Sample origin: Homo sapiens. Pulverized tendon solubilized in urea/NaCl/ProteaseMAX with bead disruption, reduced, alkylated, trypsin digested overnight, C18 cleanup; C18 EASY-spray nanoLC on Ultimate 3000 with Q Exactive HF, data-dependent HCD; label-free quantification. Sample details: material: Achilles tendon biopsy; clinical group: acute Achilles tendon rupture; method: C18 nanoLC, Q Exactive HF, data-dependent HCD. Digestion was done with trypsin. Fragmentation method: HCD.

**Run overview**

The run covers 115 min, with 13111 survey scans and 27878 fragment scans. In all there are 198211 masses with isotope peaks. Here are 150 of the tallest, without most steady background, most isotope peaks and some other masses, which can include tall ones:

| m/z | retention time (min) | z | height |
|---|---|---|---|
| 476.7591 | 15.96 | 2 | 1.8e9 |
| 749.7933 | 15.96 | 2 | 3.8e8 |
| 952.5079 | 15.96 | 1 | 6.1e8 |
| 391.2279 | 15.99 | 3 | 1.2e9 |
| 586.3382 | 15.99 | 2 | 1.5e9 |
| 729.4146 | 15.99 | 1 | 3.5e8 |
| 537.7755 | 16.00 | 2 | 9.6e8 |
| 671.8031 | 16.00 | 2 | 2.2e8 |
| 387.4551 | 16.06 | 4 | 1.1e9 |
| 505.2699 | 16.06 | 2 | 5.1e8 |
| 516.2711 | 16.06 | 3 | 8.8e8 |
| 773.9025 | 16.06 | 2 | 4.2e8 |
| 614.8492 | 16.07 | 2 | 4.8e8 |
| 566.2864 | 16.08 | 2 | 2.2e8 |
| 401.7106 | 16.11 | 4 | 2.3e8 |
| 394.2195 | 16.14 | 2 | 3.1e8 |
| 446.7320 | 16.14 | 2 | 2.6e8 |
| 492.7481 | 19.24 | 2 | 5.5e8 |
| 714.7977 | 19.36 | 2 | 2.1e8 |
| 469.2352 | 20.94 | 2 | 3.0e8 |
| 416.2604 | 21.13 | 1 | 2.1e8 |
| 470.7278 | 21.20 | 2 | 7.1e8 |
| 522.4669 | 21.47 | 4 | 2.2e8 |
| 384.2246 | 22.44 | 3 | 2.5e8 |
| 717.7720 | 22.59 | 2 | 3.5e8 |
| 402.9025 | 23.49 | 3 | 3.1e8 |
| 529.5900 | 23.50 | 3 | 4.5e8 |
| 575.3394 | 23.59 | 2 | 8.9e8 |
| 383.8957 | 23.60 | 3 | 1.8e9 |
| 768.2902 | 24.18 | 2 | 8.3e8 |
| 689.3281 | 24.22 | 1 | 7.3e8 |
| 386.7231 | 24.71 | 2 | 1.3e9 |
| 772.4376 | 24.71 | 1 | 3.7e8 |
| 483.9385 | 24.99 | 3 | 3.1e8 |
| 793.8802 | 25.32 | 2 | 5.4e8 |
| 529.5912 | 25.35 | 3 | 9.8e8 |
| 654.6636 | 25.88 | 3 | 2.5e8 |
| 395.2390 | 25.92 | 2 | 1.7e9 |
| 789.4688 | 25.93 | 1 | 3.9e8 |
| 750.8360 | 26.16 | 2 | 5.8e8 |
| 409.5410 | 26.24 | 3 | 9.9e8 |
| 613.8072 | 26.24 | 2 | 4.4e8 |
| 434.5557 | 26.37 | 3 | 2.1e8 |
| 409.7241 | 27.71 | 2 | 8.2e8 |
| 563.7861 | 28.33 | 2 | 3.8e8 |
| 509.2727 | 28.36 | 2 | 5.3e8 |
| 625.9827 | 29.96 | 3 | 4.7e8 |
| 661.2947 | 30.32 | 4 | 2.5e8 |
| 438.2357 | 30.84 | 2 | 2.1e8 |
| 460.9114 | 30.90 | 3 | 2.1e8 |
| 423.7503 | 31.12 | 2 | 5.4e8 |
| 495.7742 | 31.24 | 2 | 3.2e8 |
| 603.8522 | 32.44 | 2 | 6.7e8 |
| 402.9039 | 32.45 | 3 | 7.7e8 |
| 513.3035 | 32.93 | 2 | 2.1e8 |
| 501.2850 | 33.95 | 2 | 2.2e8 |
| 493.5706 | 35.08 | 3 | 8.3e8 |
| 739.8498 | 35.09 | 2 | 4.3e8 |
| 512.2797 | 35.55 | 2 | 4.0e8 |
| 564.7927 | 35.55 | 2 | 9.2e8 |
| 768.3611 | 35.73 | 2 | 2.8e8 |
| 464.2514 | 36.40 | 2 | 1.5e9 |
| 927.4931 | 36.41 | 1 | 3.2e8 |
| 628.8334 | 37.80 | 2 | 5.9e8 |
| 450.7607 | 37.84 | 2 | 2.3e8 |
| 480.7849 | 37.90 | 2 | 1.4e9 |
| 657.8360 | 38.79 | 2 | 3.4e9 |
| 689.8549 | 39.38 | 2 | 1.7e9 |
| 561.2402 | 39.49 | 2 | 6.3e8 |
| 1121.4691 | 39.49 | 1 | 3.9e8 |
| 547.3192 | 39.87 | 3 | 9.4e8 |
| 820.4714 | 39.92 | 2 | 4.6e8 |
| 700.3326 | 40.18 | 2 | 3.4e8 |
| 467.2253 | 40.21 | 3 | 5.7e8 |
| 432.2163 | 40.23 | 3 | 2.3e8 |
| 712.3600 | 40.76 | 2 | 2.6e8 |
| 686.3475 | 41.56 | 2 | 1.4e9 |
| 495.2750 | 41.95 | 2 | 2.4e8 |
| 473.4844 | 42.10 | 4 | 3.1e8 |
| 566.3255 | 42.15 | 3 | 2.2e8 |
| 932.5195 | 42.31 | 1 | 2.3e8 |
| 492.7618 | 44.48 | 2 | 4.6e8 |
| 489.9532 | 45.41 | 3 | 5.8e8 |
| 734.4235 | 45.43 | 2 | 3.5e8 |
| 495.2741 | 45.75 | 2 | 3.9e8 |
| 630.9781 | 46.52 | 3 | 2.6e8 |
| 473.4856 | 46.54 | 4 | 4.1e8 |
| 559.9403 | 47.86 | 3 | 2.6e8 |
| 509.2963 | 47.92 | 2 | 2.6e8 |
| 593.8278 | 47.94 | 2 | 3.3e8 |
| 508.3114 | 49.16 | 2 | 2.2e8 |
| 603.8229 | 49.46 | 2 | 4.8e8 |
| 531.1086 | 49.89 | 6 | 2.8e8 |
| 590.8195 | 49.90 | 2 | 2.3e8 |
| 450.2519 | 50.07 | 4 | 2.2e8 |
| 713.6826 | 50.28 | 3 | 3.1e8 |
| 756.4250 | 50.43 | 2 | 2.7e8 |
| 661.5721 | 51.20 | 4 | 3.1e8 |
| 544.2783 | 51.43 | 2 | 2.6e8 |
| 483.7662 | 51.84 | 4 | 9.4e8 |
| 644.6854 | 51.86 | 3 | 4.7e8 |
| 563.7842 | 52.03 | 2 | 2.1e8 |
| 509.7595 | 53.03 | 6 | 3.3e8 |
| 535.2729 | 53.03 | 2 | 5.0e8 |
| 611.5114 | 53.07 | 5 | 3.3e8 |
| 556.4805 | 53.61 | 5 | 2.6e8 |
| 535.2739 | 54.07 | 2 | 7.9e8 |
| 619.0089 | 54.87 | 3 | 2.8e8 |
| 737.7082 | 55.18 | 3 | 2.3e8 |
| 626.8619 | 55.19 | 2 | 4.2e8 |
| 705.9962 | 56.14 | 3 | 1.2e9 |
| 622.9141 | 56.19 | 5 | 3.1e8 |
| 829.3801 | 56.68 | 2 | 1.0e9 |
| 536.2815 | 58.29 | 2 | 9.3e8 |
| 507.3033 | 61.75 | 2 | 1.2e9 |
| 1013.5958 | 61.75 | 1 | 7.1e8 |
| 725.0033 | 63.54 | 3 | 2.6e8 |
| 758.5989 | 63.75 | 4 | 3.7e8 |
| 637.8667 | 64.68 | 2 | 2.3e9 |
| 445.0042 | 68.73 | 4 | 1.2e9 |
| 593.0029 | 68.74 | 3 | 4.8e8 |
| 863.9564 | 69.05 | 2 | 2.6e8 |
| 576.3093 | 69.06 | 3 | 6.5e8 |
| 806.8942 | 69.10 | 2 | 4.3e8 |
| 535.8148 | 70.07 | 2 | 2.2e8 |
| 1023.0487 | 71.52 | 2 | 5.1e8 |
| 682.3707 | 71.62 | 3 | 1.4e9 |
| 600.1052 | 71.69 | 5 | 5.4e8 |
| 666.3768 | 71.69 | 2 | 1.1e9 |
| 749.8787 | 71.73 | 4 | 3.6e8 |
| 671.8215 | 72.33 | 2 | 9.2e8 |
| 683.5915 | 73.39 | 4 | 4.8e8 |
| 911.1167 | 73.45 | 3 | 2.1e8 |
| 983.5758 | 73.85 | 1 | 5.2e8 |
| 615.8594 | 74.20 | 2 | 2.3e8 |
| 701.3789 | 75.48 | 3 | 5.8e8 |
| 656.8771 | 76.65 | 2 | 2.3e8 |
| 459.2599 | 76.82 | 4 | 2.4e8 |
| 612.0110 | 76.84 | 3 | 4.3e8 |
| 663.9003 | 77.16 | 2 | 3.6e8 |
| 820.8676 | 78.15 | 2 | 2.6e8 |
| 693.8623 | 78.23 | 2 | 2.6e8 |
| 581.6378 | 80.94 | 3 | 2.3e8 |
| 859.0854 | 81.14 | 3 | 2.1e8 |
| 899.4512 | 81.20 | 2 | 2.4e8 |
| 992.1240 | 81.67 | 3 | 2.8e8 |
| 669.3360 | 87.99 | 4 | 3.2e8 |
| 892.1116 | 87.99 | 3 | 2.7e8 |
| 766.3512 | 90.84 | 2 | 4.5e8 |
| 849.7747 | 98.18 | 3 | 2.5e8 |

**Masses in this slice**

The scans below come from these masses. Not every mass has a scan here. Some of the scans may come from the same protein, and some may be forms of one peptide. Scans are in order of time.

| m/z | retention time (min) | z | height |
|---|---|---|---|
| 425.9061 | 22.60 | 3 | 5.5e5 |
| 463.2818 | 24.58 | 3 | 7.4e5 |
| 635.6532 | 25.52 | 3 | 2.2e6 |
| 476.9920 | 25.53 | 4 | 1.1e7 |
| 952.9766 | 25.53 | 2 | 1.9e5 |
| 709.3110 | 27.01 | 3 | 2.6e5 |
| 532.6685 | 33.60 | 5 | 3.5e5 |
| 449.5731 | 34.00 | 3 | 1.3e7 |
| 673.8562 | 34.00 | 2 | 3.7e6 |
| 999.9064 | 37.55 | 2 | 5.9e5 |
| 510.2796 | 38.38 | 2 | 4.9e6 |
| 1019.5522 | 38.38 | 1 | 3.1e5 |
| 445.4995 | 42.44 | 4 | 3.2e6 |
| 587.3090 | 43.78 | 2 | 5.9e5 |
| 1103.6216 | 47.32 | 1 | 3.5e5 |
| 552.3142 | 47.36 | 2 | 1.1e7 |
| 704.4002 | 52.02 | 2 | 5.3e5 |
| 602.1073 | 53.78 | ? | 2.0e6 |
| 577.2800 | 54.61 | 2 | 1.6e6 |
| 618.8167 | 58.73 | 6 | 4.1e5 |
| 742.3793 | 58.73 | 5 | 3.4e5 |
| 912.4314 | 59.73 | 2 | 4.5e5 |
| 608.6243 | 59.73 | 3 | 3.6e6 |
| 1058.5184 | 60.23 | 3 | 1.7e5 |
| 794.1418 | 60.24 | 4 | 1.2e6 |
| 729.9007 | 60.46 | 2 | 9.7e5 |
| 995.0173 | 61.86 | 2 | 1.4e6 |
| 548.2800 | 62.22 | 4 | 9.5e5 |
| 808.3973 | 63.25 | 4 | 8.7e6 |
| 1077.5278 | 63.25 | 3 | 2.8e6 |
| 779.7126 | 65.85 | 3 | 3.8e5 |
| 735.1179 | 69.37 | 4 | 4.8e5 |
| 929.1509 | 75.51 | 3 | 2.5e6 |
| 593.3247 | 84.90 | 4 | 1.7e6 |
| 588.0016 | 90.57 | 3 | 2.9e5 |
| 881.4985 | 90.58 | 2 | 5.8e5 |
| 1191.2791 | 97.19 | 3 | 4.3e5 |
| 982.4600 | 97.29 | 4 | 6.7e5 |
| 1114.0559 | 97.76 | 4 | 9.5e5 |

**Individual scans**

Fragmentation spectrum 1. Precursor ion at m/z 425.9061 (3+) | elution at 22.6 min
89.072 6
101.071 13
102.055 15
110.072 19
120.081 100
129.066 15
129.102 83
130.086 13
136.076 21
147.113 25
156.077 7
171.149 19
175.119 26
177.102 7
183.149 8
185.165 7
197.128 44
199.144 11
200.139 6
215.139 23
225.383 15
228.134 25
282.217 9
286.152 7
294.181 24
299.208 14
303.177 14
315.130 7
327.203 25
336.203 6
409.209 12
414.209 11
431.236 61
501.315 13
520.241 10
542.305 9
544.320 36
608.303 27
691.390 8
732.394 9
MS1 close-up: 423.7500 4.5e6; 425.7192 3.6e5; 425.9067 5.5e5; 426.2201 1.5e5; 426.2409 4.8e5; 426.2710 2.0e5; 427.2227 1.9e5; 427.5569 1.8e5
Assignments:
175.12  y1
303.18  y2
431.24  y3
544.32  y4
691.39  y5
732.39  b6
286.15  y2-17
414.21  y3-17
101.07  imm(Q)
102.06  imm(E)
120.08  imm(F)
Suggested sequence: VKEEVFIQQR
Match confidence: 98%
Source protein: von Willebrand factor (VWF, P04275)

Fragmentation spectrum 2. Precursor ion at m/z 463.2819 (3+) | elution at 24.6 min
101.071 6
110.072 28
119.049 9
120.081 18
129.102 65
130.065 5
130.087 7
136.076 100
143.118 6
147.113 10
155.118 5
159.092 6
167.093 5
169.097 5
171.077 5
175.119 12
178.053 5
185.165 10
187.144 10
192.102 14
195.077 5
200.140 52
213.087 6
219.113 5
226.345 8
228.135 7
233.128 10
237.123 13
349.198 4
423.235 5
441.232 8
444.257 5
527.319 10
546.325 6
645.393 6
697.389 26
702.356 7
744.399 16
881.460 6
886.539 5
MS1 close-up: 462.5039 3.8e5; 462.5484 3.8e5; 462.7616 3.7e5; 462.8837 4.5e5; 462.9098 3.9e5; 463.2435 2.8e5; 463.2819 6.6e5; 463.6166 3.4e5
Assignments:
147.11  y1
546.33  y4
645.39  y5
886.54  y8
129.10  y1-18
130.09  y1-17
136.08  imm(Y)
Suggested sequence: LKPYGALVDK[Carbamidomethyl]VK
Match confidence: 25%
Competing matches: LKPYGALVD[Carbamidomethyl]KVK (prob. 15%)
Source protein: Collagen alpha-1(VI) chain (COL6A1, P12109), if the peptide is right

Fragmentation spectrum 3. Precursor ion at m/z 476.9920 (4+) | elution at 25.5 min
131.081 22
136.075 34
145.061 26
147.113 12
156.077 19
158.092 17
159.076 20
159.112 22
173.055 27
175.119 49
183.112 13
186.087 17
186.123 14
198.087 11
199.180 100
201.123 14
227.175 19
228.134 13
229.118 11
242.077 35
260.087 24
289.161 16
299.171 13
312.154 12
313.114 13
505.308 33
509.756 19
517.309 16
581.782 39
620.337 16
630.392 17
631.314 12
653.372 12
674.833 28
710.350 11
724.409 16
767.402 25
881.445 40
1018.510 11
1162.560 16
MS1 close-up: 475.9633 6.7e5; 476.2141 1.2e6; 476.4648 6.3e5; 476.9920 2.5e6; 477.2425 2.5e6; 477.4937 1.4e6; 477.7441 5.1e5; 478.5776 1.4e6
Assignments:
175.12  y1
505.31  y4
620.34  y5
767.40  y6
881.45  y7
1018.51  y8
509.76  y8(2+)
1162.56  y10
581.78  y10(2+)
631.31  y11(2+)
674.83  y12(2+)
710.35  y13(2+)
227.18  b2
158.09  y1-17
199.18  a2
131.08  SA-28 internal
145.06  GS internal
159.08  SA internal
173.06  DG internal
201.12  LD-28 internal
229.12  LD internal
242.08  DGS-18 internal
260.09  DGS internal
Suggested sequence: LLDGSASVGSHNFDTTKR
Match confidence: 99%
Source protein: Collagen alpha-1(VI) chain (COL6A1, P12109)

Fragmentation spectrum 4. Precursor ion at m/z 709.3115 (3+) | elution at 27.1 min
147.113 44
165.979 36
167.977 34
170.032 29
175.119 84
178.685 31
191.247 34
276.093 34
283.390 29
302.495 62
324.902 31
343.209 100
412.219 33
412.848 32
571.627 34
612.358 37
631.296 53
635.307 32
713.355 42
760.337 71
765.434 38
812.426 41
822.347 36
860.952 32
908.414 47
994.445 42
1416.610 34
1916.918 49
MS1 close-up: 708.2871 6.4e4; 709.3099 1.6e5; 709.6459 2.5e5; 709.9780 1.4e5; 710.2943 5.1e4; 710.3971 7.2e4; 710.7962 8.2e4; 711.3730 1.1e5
Assignments:
175.12  y1
343.21  y3
631.30  y5
760.34  y6
994.45  y8
713.36  b6
812.43  b7
Suggested sequence: KNNVEQVC[Carbamidomethyl]C[Carbamidomethyl]SFEC[Carbamidomethyl]QPAR
Match confidence: 90%
Source protein: Collagen alpha-1(VI) chain (COL6A1, P12109)

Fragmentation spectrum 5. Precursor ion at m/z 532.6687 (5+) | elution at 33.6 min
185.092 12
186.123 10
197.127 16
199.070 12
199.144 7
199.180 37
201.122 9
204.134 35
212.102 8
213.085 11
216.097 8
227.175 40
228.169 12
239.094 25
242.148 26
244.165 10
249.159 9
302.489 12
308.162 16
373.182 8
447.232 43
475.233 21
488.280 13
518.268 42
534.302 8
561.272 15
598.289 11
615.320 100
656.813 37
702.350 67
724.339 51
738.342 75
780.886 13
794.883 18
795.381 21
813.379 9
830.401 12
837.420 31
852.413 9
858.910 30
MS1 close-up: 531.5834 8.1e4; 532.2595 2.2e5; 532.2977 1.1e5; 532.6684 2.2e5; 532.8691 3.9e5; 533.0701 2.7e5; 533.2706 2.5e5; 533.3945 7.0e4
Assignments:
447.23  y4
518.27  y5
615.32  y6
308.16  y6(2+)
702.35  y7
830.40  y8
373.18  b3
656.81  b11(2+)
738.34  b12(2+)
794.88  b13(2+)
858.91  b14(2+)
598.29  y6-17
813.38  y8-17
199.07  b2-18
185.09  SP internal
216.10  QS internal
242.15  LQ internal
795.38  b13(2+) 13C
Suggested sequence: ESRPHSRPYMAYLQIQSPAGQSR
Match confidence: 90%
Source protein: Cathepsin G (CTSG, P08311)

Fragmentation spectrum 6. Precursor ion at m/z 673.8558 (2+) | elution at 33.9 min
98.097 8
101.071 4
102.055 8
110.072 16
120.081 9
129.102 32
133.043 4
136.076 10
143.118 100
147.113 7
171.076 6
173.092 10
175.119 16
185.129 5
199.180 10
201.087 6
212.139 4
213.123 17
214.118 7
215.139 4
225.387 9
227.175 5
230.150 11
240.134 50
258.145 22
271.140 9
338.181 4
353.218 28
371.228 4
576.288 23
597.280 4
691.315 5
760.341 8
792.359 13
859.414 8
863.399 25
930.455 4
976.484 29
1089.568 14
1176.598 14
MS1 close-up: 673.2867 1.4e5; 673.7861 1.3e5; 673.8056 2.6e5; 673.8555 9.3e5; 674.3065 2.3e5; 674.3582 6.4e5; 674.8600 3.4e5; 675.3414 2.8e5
Assignments:
175.12  y1
338.18  y2
576.29  y4
691.32  y5
792.36  y6
863.40  y7
976.48  y8
1089.57  y9
1176.60  y10
258.15  b2
371.23  b3
240.13  b2-18
353.22  b3-18
143.12  a1
230.15  a2
173.09  AT internal
185.13  IA internal
199.18  II-28 internal
227.18  II internal
110.07  imm(H)
136.08  imm(Y)
Suggested sequence: [Carbamidomethyl]-LSIIATDHTYR
Match confidence: 85%
Source protein: Collagen alpha-1(VI) chain (COL6A1, P12109)

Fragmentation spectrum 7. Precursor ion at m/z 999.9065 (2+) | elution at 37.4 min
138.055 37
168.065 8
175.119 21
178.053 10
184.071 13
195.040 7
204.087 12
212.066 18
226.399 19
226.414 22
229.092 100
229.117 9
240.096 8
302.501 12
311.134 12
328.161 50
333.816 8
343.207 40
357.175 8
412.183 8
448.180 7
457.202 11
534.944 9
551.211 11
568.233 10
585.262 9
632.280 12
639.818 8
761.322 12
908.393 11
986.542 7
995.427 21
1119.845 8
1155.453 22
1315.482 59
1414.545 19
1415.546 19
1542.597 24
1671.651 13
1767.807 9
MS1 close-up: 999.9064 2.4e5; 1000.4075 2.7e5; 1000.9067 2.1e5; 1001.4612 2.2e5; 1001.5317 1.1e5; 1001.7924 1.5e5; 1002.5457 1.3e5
Assignments:
175.12  y1
343.21  y3
632.28  y5
761.32  y6
908.39  y7
995.43  y8
1155.45  y9
1315.48  y10
1414.55  y11
1542.60  y12
1671.65  y13
229.09  b2
328.16  b3
457.20  b4
585.26  b5
212.07  b2-17
311.13  b3-17
568.23  b5-17
229.12  VE internal
357.18  VEQ internal
1415.55  y11 13C
Suggested sequence: NNVEQVC[Carbamidomethyl]C[Carbamidomethyl]SFEC[Carbamidomethyl]Q[Deamidated]PAR
Match confidence: 99%
Source protein: Collagen alpha-1(VI) chain (COL6A1, P12109)

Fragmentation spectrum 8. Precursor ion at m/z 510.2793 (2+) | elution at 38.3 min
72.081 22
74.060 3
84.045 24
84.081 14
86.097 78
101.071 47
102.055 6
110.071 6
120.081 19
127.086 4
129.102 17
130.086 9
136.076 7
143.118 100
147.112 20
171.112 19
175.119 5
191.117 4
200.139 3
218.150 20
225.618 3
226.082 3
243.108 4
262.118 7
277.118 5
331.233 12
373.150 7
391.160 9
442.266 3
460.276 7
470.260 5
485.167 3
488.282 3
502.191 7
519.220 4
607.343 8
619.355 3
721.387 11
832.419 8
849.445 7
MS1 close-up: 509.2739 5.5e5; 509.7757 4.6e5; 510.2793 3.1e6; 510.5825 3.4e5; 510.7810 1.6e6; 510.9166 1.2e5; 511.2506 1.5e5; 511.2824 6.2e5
Assignments:
147.11  y1
218.15  y2
331.23  y3
460.28  y4
607.34  y5
721.39  y6
849.45  y7
171.11  b2
129.10  y1-18
130.09  y1-17
200.14  y2-18
442.27  y4-18
832.42  y7-17
143.12  a2
243.11  QN internal
262.12  NF internal
277.12  FE internal
373.15  NFE-18 internal
391.16  NFE internal
519.22  QNFE internal
84.05  imm(E-18)
84.08  imm(K-17)
86.10  imm(L/I)
101.07  imm(Q)
102.06  imm(E)
120.08  imm(F)
Suggested sequence: GLQNFEIAK
Match confidence: 99%
Source protein: Collagen alpha-1(VI) chain (COL6A1, P12109)

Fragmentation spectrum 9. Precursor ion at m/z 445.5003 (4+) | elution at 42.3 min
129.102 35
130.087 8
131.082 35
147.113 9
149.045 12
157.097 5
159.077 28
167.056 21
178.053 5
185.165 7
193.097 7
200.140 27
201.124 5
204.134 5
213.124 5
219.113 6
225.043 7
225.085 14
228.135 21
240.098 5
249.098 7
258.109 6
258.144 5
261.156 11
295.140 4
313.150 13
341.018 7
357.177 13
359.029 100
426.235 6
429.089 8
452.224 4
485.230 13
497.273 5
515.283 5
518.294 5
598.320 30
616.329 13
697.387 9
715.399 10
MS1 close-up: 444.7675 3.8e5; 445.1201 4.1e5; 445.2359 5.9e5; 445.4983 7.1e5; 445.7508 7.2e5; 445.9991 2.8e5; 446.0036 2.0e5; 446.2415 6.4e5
Assignments:
147.11  y1
261.16  y2
131.08  y2(2+)
518.29  y4
228.14  b2
357.18  b3
598.32  b5
129.10  y1-18
130.09  y1-17
200.14  a2
Suggested sequence: [Carbamidomethyl]-GLEQLLVGGSHLKENK
Match confidence: 40%
Source protein: Collagen alpha-1(VI) chain (COL6A1, P12109), if the peptide is right

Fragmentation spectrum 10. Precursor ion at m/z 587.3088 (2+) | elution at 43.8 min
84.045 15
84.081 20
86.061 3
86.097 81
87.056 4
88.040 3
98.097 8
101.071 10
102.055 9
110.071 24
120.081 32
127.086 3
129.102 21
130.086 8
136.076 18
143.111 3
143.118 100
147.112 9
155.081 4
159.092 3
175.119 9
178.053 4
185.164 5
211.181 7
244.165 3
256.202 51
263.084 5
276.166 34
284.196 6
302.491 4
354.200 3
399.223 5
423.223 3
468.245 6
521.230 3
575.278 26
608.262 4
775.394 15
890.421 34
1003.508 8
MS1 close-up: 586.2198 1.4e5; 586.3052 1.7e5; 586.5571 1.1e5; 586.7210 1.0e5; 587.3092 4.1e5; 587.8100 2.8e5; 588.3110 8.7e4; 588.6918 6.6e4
Assignments:
175.12  y1
276.17  y2
575.28  y5
775.39  y7
890.42  y8
1003.51  y9
284.20  b2
399.22  b3
468.25  b4-18
143.12  a1
256.20  a2
86.10  imm(L/I)
88.04  imm(D)
Suggested sequence: [Carbamidomethyl]-LLDSLPSDTR
Match confidence: 90%
Source protein: Plasma protease C1 inhibitor (SERPING1, P05155)

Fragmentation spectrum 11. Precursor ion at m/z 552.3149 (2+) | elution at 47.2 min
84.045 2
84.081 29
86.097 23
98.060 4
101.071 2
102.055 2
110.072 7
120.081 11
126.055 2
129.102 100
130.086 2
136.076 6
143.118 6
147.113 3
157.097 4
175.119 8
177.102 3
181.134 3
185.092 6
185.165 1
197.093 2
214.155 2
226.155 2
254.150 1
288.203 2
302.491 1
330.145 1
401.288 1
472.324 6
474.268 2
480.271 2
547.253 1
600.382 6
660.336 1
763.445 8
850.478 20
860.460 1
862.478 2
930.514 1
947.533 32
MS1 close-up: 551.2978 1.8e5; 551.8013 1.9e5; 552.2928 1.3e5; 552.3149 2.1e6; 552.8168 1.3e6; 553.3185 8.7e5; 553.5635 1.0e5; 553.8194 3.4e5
Assignments:
175.12  y1
288.20  y2
401.29  y3
472.32  y4
600.38  y5
763.45  y6
850.48  y7
947.53  y8
474.27  y8(2+)
157.10  b1
254.15  b2
129.10  a1
226.16  a2
185.09  PS internal
547.25  PSYQA internal
660.34  PSYQAL internal
84.05  imm(Q-17)
86.10  imm(L/I)
101.07  imm(Q)
136.08  imm(Y)
Suggested sequence: [Carbamidomethyl]-VPSYQALLR
Match confidence: 85%
Source protein: Collagen alpha-1(VI) chain (COL6A1, P12109)

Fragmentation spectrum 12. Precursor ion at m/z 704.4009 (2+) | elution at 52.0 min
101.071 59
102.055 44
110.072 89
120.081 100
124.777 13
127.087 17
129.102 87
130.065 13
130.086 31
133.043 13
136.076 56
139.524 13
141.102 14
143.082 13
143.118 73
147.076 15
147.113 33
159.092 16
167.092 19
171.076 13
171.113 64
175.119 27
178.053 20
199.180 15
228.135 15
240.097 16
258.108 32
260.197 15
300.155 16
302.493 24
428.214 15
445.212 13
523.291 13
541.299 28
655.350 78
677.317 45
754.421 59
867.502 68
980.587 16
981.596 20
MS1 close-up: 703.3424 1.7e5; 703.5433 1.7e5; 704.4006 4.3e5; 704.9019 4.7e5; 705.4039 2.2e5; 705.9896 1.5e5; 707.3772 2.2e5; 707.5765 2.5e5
Assignments:
147.11  y1
260.20  y2
655.35  y6
754.42  y7
980.59  y9
171.11  b2
300.16  b3
428.21  b4
541.30  b5
129.10  y1-18
130.09  y1-17
523.29  b5-18
143.12  a2
240.10  EQ-18 internal
258.11  EQ internal
101.07  imm(Q)
102.06  imm(E)
110.07  imm(H)
Suggested sequence: GLEQLLVGGSH[Carbamidomethyl]LK
Match confidence: 30%
Source protein: Collagen alpha-1(VI) chain (COL6A1, P12109), if the peptide is right

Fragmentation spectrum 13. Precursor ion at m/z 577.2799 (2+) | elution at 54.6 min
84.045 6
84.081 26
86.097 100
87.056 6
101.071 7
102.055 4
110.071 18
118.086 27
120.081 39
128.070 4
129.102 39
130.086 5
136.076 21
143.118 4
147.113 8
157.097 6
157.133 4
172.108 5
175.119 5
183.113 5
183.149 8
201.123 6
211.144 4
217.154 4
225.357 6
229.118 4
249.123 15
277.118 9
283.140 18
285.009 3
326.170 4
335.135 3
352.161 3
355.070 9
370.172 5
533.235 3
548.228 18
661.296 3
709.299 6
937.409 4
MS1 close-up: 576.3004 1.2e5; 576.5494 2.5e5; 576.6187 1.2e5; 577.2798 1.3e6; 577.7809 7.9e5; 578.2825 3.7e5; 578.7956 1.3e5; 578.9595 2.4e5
Assignments:
118.09  y1
217.15  y2
277.12  b2
937.41  b9
249.12  a2
283.14  PGQ internal
370.17  PGQS internal
533.24  PGQSY internal
84.05  imm(E-18)
101.07  imm(Q)
102.06  imm(E)
120.08  imm(F)
136.08  imm(Y)
Suggested sequence: FEPGQSYAGVV
Match confidence: 55%
Source protein: Collagen alpha-1(VI) chain (COL6A1, P12109), if the peptide is right

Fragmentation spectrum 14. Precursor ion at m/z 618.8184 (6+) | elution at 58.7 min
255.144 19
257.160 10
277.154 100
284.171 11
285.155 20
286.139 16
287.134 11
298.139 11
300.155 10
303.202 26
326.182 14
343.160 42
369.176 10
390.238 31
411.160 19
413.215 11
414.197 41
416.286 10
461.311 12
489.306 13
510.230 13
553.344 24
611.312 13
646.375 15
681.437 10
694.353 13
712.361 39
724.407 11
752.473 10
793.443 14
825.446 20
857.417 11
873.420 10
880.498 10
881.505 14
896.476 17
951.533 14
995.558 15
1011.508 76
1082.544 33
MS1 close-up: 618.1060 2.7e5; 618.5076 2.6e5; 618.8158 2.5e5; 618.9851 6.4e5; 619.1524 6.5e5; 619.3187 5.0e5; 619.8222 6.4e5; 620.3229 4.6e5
Assignments:
303.20  y3
416.29  y4
553.34  y5
681.44  y6
752.47  y7
995.56  y9
277.15  b2
390.24  b3
489.31  b4
461.31  a4
285.16  AVN internal
286.14  DAV internal
300.16  LEG internal
343.16  VNE internal
411.16  TDGH internal
414.20  AVNE internal
Suggested sequence: YLIVVTDGHPLEGYKEPC[Carbamidomethyl]GGLEDAVNEAKHLGVK
Match confidence: 90%
Source protein: Collagen alpha-1(VI) chain (COL6A1, P12109)

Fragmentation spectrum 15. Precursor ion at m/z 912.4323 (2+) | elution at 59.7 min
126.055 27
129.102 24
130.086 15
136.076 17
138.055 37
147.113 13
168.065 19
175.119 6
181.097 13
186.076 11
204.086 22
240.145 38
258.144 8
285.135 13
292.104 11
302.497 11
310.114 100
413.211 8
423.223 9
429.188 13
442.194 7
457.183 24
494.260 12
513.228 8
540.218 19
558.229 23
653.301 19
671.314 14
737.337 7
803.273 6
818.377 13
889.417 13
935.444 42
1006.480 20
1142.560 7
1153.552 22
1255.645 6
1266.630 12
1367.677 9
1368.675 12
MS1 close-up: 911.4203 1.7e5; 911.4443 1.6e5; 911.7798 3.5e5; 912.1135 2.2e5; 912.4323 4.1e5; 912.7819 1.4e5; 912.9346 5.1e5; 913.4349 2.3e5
Assignments:
147.11  y1
423.22  y3
494.26  y4
737.34  y6
935.44  y8
1006.48  y9
1153.55  y10
1266.63  y11
1367.68  y12
310.11  b3
457.18  b4
558.23  b5
671.31  b6
818.38  b7
889.42  b8
129.10  y1-18
130.09  y1-17
258.14  y2-18
292.10  b3-18
540.22  b5-18
653.30  b6-18
429.19  a4
285.14  HF internal
442.19  PTNE internal
513.23  PTNEA internal
1368.68  y12 13C
Suggested sequence: DGHFTLFAPTNEAFEK
Match confidence: 99%
Source protein: Periostin (POSTN, Q15063)

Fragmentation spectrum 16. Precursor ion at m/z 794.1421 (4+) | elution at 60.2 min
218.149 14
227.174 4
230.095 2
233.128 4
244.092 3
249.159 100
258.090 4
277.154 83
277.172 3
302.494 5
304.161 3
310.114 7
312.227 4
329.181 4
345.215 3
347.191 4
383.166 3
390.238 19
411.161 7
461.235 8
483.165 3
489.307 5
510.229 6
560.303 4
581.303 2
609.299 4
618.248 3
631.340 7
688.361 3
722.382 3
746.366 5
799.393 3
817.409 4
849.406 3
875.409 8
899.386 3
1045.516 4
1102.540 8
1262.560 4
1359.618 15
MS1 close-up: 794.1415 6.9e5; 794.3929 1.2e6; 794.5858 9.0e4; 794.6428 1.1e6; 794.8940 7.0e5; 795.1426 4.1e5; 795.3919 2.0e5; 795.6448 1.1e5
Relative to scan 14, this peptide measures about 534.33 Da lighter. Recurring here: that scan's b2, b3 and b4. Moved by the same mass: scan 14's y7 to 218.15 (y2 here), y9 to 461.24 (y4 here).
Assignments:
218.15  y2
347.19  y3
461.24  y4
560.30  y5
631.34  y6
746.37  y7
875.41  y8
1045.52  y10
1102.54  y11
1262.56  y12
1359.62  y13
277.15  b2
390.24  b3
489.31  b4
329.18  y3-18
249.16  a2
227.17  LI internal
230.10  PC[Carbamidomethyl]-28 internal
244.09  NE internal
258.09  PC[Carbamidomethyl] internal
310.11  DGH internal
312.23  IVV internal
411.16  TDGH internal
688.36  PLEGYK internal
Suggested sequence: YLIVVTDGHPLEGYKEPC[Carbamidomethyl]GGLEDAVNEAK
Match confidence: 99%
Source protein: Collagen alpha-1(VI) chain (COL6A1, P12109)

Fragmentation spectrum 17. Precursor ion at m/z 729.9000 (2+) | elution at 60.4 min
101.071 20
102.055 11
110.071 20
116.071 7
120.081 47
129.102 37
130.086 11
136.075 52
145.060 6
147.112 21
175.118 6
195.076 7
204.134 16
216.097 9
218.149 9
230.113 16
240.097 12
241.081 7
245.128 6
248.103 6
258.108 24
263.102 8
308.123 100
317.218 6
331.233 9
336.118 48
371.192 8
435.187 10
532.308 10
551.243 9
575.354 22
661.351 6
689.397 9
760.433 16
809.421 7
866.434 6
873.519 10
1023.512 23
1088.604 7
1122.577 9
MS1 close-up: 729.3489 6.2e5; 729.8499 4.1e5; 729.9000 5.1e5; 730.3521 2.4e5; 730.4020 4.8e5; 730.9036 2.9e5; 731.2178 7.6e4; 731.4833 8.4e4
Assignments:
147.11  y1
218.15  y2
331.23  y3
575.35  y5
689.40  y6
760.43  y7
873.52  y8
1088.60  y10
258.11  b2
371.19  b3
129.10  y1-18
130.09  y1-17
240.10  b2-18
241.08  b2-17
866.43  b8-18
101.07  a1
230.11  a2
102.06  imm(E)
120.08  imm(F)
Suggested sequence: QELNTLANPFLAK
Match confidence: 99%
Source protein: Alpha-hemoglobin-stabilizing protein (AHSP, Q9NZD4)

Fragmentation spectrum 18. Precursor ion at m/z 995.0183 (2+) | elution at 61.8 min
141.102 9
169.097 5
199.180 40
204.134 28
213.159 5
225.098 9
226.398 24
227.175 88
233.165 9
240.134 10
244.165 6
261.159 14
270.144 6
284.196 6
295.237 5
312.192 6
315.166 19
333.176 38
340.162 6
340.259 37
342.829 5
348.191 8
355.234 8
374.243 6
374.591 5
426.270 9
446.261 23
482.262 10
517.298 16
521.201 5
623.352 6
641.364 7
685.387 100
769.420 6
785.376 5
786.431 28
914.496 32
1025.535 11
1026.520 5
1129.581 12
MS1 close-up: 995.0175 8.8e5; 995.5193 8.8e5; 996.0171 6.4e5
Assignments:
204.13  y1
333.18  y2
446.26  y3
517.30  y4
685.39  y6
786.43  y7
914.50  y9
1129.58  y11
227.18  b2
340.26  b3
315.17  y2-18
1025.54  y10-17
199.18  a2
141.10  PA-28 internal
169.10  PA internal
233.17  LF-28 internal
240.13  PAA internal
261.16  LF internal
270.14  ATP internal
348.19  LFS internal
374.24  LLF internal
482.26  PAAIE internal
Suggested sequence: LLLFSDGNSQGATPAAIEK[Carbamidomethyl]
Match confidence: 60%
Competing matches: LLLFSDGNSQGATPAAIE[Carbamidomethyl]K (prob. 15%)
Source protein: Collagen alpha-1(VI) chain (COL6A1, P12109), if the peptide is right

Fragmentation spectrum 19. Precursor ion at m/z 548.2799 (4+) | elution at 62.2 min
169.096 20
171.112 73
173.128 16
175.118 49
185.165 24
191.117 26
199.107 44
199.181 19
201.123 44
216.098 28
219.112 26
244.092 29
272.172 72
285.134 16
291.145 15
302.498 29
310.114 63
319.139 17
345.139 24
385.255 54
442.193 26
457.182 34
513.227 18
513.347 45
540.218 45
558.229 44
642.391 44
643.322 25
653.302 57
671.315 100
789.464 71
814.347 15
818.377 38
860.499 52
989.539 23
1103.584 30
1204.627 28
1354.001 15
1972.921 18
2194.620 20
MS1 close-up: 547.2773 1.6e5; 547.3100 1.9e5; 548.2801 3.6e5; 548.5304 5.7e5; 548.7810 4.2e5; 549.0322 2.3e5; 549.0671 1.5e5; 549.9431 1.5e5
Compared with scan 15, this peptide measures about 366.24 Da heavier. Recurring here: scan 15's b3, b4, b5, b6 and b7. Moved by the same mass: scan 15's y1 to 513.35 (y4 here), y3 to 789.46 (y6 here), y4 to 860.50 (y7 here), y6 to 1103.58 (y9 here).
Assignments:
175.12  y1
272.17  y2
385.26  y3
513.35  y4
642.39  y5
789.46  y6
860.50  y7
989.54  y8
1103.58  y9
1204.63  y10
310.11  b3
457.18  b4
558.23  b5
671.32  b6
818.38  b7
540.22  b5-18
653.30  b6-18
643.32  a6
169.10  AP internal
171.11  PT-28 internal
191.12  FA-28 internal
199.11  PT internal
216.10  TN internal
219.11  FA internal
244.09  NE internal
285.13  HF internal
345.14  TNE internal
442.19  PTNE internal
513.23  PTNEA internal
Suggested sequence: DGHFTLFAPTNEAFEKLPR
Match confidence: 99%
Source protein: Periostin (POSTN, Q15063)

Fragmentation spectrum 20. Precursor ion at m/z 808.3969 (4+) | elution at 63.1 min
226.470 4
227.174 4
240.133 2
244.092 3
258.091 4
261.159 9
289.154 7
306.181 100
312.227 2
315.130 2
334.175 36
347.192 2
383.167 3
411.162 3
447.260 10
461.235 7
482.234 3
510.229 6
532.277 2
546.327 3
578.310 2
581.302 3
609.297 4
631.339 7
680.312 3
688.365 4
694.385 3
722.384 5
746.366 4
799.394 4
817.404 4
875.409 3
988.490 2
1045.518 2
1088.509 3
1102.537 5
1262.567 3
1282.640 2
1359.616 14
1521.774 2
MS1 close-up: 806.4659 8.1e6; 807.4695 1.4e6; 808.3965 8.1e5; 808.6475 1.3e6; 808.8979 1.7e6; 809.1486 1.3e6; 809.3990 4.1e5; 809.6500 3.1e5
Relative to scan 16, the neutral mass is about 57.02 Da heavier. Shared peaks include that scan's y4, y6, y7, y8, y10, y11, y12 and y13. Moved by the same mass: scan 16's b2 to 334.18, b3 to 447.26, b4 to 546.33.
Assignments:
347.19  y3
461.24  y4
631.34  y6
746.37  y7
875.41  y8
988.49  y9
1045.52  y10
1102.54  y11
1262.57  y12
1359.62  y13
680.31  y13(2+)
1088.51  y20(2+)
334.18  b2
447.26  b3
546.33  b4
306.18  a2
227.17  LI internal
244.09  NE internal
258.09  PC[Carbamidomethyl] internal
312.23  IVV internal
315.13  NEA internal
411.16  TDGH internal
688.37  PLEGYK internal
Suggested sequence: [Carbamidomethyl]-YLIVVTDGHPLEGYKEPC[Carbamidomethyl]GGLEDAVNEAK
Match confidence: 70%
Source protein: Collagen alpha-1(VI) chain (COL6A1, P12109), if the peptide is right

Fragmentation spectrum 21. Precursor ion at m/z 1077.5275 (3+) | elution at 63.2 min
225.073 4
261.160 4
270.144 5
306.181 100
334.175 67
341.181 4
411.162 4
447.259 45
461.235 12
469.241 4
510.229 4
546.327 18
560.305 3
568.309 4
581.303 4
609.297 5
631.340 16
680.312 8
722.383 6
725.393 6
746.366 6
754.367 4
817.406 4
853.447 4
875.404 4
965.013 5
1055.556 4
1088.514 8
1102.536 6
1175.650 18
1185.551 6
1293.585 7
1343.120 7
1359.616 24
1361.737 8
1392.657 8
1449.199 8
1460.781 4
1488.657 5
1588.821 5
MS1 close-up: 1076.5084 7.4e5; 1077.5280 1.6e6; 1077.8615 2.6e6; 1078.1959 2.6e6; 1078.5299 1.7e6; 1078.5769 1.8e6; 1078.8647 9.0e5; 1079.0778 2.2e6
Relative to scan 16, the neutral mass is about 57.02 Da heavier. Recurring here: scan 16's y4, y5, y6, y7, y8, y11 and y13. Shifted by that mass: that scan's b2 to 334.18, b3 to 447.26, b4 to 546.33.
Assignments:
461.24  y4
560.31  y5
631.34  y6
746.37  y7
875.40  y8
1102.54  y11
1359.62  y13
680.31  y13(2+)
1488.66  y14
1088.51  y20(2+)
1185.55  y22(2+)
1293.59  y24(2+)
1343.12  y25(2+)
1392.66  y26(2+)
1449.20  y27(2+)
334.18  b2
447.26  b3
546.33  b4
1055.56  b9
306.18  a2
411.16  TDGH internal
Suggested sequence: [Carbamidomethyl]-YLIVVTDGHPLEGYKEPC[Carbamidomethyl]GGLEDAVNEAK
Match confidence: 70%
Source protein: Collagen alpha-1(VI) chain (COL6A1, P12109), if the peptide is right

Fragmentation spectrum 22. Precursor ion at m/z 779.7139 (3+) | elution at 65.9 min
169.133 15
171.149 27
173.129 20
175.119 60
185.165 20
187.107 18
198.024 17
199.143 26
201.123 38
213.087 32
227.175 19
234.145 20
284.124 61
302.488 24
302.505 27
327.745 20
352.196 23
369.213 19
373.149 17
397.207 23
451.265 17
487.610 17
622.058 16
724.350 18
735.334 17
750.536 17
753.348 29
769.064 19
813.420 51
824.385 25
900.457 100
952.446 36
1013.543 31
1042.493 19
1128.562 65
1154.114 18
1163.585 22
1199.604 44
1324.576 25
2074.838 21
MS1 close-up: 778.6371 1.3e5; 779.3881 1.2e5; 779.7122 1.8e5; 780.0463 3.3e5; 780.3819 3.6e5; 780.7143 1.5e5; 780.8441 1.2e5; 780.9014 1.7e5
Assignments:
175.12  y1
451.27  y3
813.42  y6
900.46  y7
1013.54  y8
1128.56  y9
1199.60  y10
352.20  b3
753.35  b7
824.39  b8
952.45  b9
1324.58  b12
735.33  b7-18
173.13  LS-28 internal
201.12  LS internal
373.15  WAD internal
Suggested sequence: TLHDQGTAQWADLSSQFYLR
Match confidence: 99%
Source protein: Ubiquitin-like modifier-activating enzyme 1 (UBA1, P22314)

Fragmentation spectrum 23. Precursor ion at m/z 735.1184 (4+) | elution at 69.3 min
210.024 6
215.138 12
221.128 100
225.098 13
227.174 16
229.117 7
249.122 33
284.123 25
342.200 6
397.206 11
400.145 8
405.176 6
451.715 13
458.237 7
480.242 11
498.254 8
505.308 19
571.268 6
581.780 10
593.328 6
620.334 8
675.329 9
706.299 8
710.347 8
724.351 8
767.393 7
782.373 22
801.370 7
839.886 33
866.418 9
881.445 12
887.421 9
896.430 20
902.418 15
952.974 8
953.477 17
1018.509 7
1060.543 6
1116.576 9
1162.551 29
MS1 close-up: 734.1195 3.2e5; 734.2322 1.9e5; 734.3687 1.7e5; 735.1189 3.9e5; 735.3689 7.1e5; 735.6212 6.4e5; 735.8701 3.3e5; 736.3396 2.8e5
Compared with scan 3, the neutral mass is about 1032.51 Da heavier. Recurring here: that scan's y4, y5, y6, y7, y8, y10, y10(2+) and y13(2+).
Assignments:
505.31  y4
620.33  y5
767.39  y6
881.45  y7
1018.51  y8
1162.55  y10
581.78  y10(2+)
710.35  y13(2+)
782.37  y15(2+)
839.89  y16(2+)
896.43  y17(2+)
952.97  y18(2+)
1116.58  y21(2+)
249.12  b2
706.30  b7
887.42  y17-18(2+)
405.18  b4-18
801.37  b8-18
902.42  b9-18
221.13  a2
215.14  IT internal
225.10  SH internal
227.17  IL internal
229.12  DI internal
284.12  PAD internal
342.20  LLD internal
397.21  PADI internal
498.25  PADIT internal
953.48  y18(2+) 13C
Suggested sequence: TFSSPADITILLDGSASVGSHNFDTTKR
Match confidence: 90%
Source protein: Collagen alpha-1(VI) chain (COL6A1, P12109)

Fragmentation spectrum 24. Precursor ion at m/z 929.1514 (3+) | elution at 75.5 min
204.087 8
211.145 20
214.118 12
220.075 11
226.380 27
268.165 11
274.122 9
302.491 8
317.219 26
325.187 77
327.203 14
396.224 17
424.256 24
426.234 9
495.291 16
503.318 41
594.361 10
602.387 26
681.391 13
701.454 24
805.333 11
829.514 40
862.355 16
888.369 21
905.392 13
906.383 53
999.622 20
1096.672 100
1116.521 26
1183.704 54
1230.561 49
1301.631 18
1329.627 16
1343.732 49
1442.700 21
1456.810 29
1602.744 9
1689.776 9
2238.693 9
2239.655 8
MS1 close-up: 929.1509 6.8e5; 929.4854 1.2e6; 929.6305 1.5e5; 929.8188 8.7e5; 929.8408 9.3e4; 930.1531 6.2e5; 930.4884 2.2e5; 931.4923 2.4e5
Assignments:
317.22  y3
503.32  y5
602.39  y6
701.45  y7
829.51  y8
999.62  y10
1096.67  y11
1183.70  y12
1343.73  y13
1456.81  y14
805.33  b7
906.38  b8
1116.52  b10
1230.56  b11
1329.63  b12
1442.70  b13
1602.74  b14
1689.78  b15
888.37  b8-18
1301.63  a12
211.15  PL internal
214.12  NV internal
268.17  PGI internal
274.12  LC[Carbamidomethyl] internal
325.19  PLN internal
327.20  LNV internal
396.22  PGIQ internal
424.26  PLNV internal
426.23  TPLN internal
495.29  PGIQV internal
594.36  PGIQVV internal
Suggested sequence: SDTQ[Deamidated]RDTTPLNVLC[Carbamidomethyl]SPGIQVVSVGIK
Match confidence: 90%
Source protein: Collagen alpha-1(VI) chain (COL6A1, P12109)

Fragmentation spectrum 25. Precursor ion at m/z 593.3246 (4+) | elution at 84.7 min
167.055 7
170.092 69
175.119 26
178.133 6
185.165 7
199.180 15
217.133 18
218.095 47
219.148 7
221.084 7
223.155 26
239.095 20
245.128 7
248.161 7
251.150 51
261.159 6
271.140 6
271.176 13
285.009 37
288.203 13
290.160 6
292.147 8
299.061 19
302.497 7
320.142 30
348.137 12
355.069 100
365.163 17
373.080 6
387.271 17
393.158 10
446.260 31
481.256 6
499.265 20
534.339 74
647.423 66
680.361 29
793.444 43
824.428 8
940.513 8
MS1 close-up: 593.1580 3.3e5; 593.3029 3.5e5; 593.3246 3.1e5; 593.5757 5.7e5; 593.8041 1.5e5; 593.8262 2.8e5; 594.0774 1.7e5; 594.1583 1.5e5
Assignments:
175.12  y1
288.20  y2
387.27  y3
534.34  y4
647.42  y5
251.15  b2
499.27  b4
824.43  b7
271.18  y2-17
481.26  b4-18
223.16  a2
Suggested sequence: HLTFPLDYHLNQPFIFVLR
Match confidence: 90%
Source protein: Pigment epithelium-derived factor (SERPINF1, P36955)

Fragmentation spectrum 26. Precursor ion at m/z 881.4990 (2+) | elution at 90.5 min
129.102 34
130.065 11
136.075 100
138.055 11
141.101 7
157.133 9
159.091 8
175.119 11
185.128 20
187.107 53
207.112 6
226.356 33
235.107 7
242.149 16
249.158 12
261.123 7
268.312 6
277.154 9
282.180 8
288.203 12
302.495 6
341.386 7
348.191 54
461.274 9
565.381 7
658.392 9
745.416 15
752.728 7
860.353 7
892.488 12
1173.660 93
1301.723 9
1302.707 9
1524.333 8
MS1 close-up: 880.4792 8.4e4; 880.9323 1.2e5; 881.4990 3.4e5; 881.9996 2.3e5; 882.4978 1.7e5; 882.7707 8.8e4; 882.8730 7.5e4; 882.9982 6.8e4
Assignments:
175.12  y1
288.20  y2
658.39  y6
745.42  y7
892.49  y8
1173.66  y11
1301.72  y12
185.13  b2
348.19  b3
461.27  b4
157.13  a2
207.11  AY-28 internal
235.11  AY internal
242.15  LQ internal
249.16  YL-28 internal
277.15  YL internal
282.18  PAL internal
136.08  imm(Y)
Suggested sequence: LAYLQPALFSGLAELR
Match confidence: 99%
Source protein: Insulin-like growth factor-binding protein complex acid labile subunit (IGFALS, P35858)

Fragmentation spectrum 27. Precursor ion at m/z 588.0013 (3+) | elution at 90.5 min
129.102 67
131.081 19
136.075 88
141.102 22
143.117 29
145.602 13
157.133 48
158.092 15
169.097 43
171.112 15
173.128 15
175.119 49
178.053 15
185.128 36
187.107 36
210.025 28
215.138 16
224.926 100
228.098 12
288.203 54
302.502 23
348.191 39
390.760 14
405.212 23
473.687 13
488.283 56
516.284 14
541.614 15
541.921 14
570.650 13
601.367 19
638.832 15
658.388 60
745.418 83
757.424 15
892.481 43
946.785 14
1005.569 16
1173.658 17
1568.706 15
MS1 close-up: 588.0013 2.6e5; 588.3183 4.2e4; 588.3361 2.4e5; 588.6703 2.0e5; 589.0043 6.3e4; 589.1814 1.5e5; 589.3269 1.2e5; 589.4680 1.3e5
The same neutral mass as scan 26, at another charge and at about the same time. Recurring here: that scan's b2, b3, y1, y2, y6, y7, y8 and y11.
Assignments:
175.12  y1
288.20  y2
488.28  y4
601.37  y5
658.39  y6
745.42  y7
892.48  y8
1005.57  y9
1173.66  y11
185.13  b2
348.19  b3
757.42  b7
158.09  y1-17
157.13  a2
141.10  PA-28 internal
143.12  GL-28 internal
169.10  PA internal
171.11  GL internal
405.21  YLQ internal
516.28  PALFS internal
136.08  imm(Y)
Suggested sequence: LAYLQPALFSGLAELR
Match confidence: 99%
Source protein: Insulin-like growth factor-binding protein complex acid labile subunit (IGFALS, P35858)

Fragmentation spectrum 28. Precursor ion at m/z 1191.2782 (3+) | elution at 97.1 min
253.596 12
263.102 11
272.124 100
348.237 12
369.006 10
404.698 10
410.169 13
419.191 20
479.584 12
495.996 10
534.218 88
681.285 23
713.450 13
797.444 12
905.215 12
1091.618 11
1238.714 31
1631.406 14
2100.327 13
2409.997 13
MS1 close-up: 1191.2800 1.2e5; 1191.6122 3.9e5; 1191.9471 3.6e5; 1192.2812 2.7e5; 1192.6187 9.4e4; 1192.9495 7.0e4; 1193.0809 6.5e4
Assignments:
713.45  y7
1238.71  y12
272.12  b2
419.19  b3
534.22  b4
681.29  b5
263.10  FD internal
410.17  FDF internal
Suggested sequence: [Carbamidomethyl]-DVFDFIPGSDQLNVISC[Carbamidomethyl]QGLAPSQGRPGLSLVK
Match confidence: 40%
Source protein: Collagen alpha-1(VI) chain (COL6A1, P12109), if the peptide is right

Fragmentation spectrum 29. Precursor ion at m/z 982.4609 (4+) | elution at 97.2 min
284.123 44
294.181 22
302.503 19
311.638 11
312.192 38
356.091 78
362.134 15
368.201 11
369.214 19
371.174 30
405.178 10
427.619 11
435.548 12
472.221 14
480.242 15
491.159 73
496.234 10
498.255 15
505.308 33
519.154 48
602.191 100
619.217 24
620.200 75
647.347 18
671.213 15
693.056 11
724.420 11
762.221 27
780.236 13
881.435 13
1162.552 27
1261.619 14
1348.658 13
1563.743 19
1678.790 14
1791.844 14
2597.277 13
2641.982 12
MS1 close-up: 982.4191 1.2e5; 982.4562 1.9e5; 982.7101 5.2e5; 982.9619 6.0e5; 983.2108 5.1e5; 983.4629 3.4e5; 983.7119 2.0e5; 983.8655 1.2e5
Assignments:
505.31  y4
881.44  y7
1162.55  y10
1261.62  y11
1348.66  y12
1563.74  y15
1678.79  y16
1791.84  y17
356.09  b3
519.15  b4
620.20  b5
780.24  b6
602.19  b5-18
762.22  b6-18
491.16  a4
284.12  PAD internal
294.18  PIT-18 internal
312.19  PIT internal
371.17  C[Carbamidomethyl]PI internal
472.22  TC[Carbamidomethyl]PI internal
498.26  PADIT internal
Suggested sequence: C[Pyro-carbamidomethyl]PDYTC[Carbamidomethyl]PITFSSPADITILLDGSASVGSHNFDTTKR
Match confidence: 40%
Source protein: Collagen alpha-1(VI) chain (COL6A1, P12109), if the peptide is right

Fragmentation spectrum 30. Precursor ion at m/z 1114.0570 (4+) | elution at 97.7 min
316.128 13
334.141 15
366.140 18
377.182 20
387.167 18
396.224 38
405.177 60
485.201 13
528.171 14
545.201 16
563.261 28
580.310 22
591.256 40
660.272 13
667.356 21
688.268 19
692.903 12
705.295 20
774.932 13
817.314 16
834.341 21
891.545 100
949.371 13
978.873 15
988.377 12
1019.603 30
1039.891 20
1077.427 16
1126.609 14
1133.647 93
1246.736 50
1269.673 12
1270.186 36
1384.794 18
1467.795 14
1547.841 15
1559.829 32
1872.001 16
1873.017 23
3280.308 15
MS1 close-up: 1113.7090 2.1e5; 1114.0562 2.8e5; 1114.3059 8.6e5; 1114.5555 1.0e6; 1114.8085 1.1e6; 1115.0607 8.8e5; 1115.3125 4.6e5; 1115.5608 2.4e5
Assignments:
891.55  y7
1019.60  y8
1133.65  y9
1246.74  y10
1872.00  y15
1039.89  y27(3+)
405.18  b4
591.26  b5
705.30  b6
834.34  b7
949.37  b8
1077.43  b10
387.17  b4-18
688.27  b6-17
817.31  b7-17
988.38  b9-18
377.18  a4
563.26  a5
316.13  EW internal
334.14  GFE internal
396.22  PGLQ internal
545.20  WNED internal
580.31  PSPGLQ internal
667.36  PAHLTF internal
1873.02  y15 13C
Suggested sequence: AGFEWNEDGAGTTPSPGLQPAHLTFPLDYHLNQPFIFVLR
Match confidence: 90%
Source protein: Pigment epithelium-derived factor (SERPINF1, P36955)

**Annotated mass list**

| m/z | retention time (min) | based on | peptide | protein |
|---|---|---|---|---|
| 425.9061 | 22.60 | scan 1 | VKEEVFIQQR | VWF |
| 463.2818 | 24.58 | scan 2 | LKPYGALVDK[Carbamidomethyl]VK (only a guess) | COL6A1, if the peptide is right |
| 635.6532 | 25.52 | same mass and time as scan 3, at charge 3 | LLDGSASVGSHNFDTTKR | COL6A1 |
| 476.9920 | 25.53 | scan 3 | LLDGSASVGSHNFDTTKR | COL6A1 |
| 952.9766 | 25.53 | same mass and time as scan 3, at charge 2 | LLDGSASVGSHNFDTTKR | COL6A1 |
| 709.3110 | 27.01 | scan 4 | KNNVEQVC[Carbamidomethyl]C[Carbamidomethyl]SFEC[Carbamidomethyl]QPAR | COL6A1 |
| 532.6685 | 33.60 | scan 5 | ESRPHSRPYMAYLQIQSPAGQSR | CTSG |
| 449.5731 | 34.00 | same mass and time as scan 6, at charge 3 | [Carbamidomethyl]-LSIIATDHTYR | COL6A1 |
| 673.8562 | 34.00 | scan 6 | [Carbamidomethyl]-LSIIATDHTYR | COL6A1 |
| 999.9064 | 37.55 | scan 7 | NNVEQVC[Carbamidomethyl]C[Carbamidomethyl]SFEC[Carbamidomethyl]Q[Deamidated]PAR | COL6A1 |
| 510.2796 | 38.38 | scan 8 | GLQNFEIAK | COL6A1 |
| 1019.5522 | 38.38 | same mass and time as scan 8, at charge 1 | GLQNFEIAK | COL6A1 |
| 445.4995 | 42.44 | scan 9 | [Carbamidomethyl]-GLEQLLVGGSHLKENK (only a guess) | COL6A1, if the peptide is right |
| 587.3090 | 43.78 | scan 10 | [Carbamidomethyl]-LLDSLPSDTR | SERPING1 |
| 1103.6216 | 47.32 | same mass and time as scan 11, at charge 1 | [Carbamidomethyl]-VPSYQALLR | COL6A1 |
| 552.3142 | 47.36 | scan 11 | [Carbamidomethyl]-VPSYQALLR | COL6A1 |
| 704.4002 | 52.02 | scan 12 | GLEQLLVGGSH[Carbamidomethyl]LK (only a guess) | COL6A1, if the peptide is right |
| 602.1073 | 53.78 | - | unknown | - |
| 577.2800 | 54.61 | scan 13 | FEPGQSYAGVV (uncertain) | COL6A1, if the peptide is right |
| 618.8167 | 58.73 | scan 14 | YLIVVTDGHPLEGYKEPC[Carbamidomethyl]GGLEDAVNEAKHLGVK | COL6A1 |
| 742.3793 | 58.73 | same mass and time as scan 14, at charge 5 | YLIVVTDGHPLEGYKEPC[Carbamidomethyl]GGLEDAVNEAKHLGVK | COL6A1 |
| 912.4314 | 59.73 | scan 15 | DGHFTLFAPTNEAFEK | POSTN |
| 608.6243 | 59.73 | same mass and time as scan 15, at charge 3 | DGHFTLFAPTNEAFEK | POSTN |
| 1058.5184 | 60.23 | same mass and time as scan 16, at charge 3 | YLIVVTDGHPLEGYKEPC[Carbamidomethyl]GGLEDAVNEAK | COL6A1 |
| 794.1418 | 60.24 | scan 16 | YLIVVTDGHPLEGYKEPC[Carbamidomethyl]GGLEDAVNEAK | COL6A1 |
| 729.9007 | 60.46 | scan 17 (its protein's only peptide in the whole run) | QELNTLANPFLAK | AHSP (rests on one peptide) |
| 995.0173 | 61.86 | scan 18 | LLLFSDGNSQGATPAAIEK[Carbamidomethyl] (uncertain) | COL6A1, if the peptide is right |
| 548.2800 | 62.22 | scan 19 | DGHFTLFAPTNEAFEKLPR | POSTN |
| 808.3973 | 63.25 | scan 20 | [Carbamidomethyl]-YLIVVTDGHPLEGYKEPC[Carbamidomethyl]GGLEDAVNEAK (uncertain) | COL6A1, if the peptide is right |
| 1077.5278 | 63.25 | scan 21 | [Carbamidomethyl]-YLIVVTDGHPLEGYKEPC[Carbamidomethyl]GGLEDAVNEAK (uncertain) | COL6A1, if the peptide is right |
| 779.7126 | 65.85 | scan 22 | TLHDQGTAQWADLSSQFYLR | UBA1 |
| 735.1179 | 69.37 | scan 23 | TFSSPADITILLDGSASVGSHNFDTTKR | COL6A1 |
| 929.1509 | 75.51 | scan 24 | SDTQ[Deamidated]RDTTPLNVLC[Carbamidomethyl]SPGIQVVSVGIK | COL6A1 |
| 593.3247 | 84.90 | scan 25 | HLTFPLDYHLNQPFIFVLR | SERPINF1 |
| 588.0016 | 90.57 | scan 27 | LAYLQPALFSGLAELR | IGFALS |
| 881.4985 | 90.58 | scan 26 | LAYLQPALFSGLAELR | IGFALS |
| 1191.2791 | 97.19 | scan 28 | [Carbamidomethyl]-DVFDFIPGSDQLNVISC[Carbamidomethyl]QGLAPSQGRPGLSLVK (only a guess) | COL6A1, if the peptide is right |
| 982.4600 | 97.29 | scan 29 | C[Pyro-carbamidomethyl]PDYTC[Carbamidomethyl]PITFSSPADITILLDGSASVGSHNFDTTKR (only a guess) | COL6A1, if the peptide is right |
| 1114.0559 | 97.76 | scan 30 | AGFEWNEDGAGTTPSPGLQPAHLTFPLDYHLNQPFIFVLR | SERPINF1 |

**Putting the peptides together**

- Scans 3, 4, 6, 7, 8, 11, 14, 16, 23 and 24: 10 peptides of Collagen alpha-1(VI) chain (COL6A1, P12109). These scans cover residues 152-185, 200-210, 240-256, 627-635, 732-757, 823-850 and 1006-1014 of its 1028 residues. Scans 2, 9, 12, 13, 18, 20, 21, 28 and 29 may belong here too.
- Scans 15 and 19: 2 peptides of Periostin (POSTN, Q15063). These scans cover residues 266-284 of its 836 residues.
- Scans 25 and 30: 2 peptides of Pigment epithelium-derived factor (SERPINF1, P36955). These scans cover residues 360-399 of its 418 residues.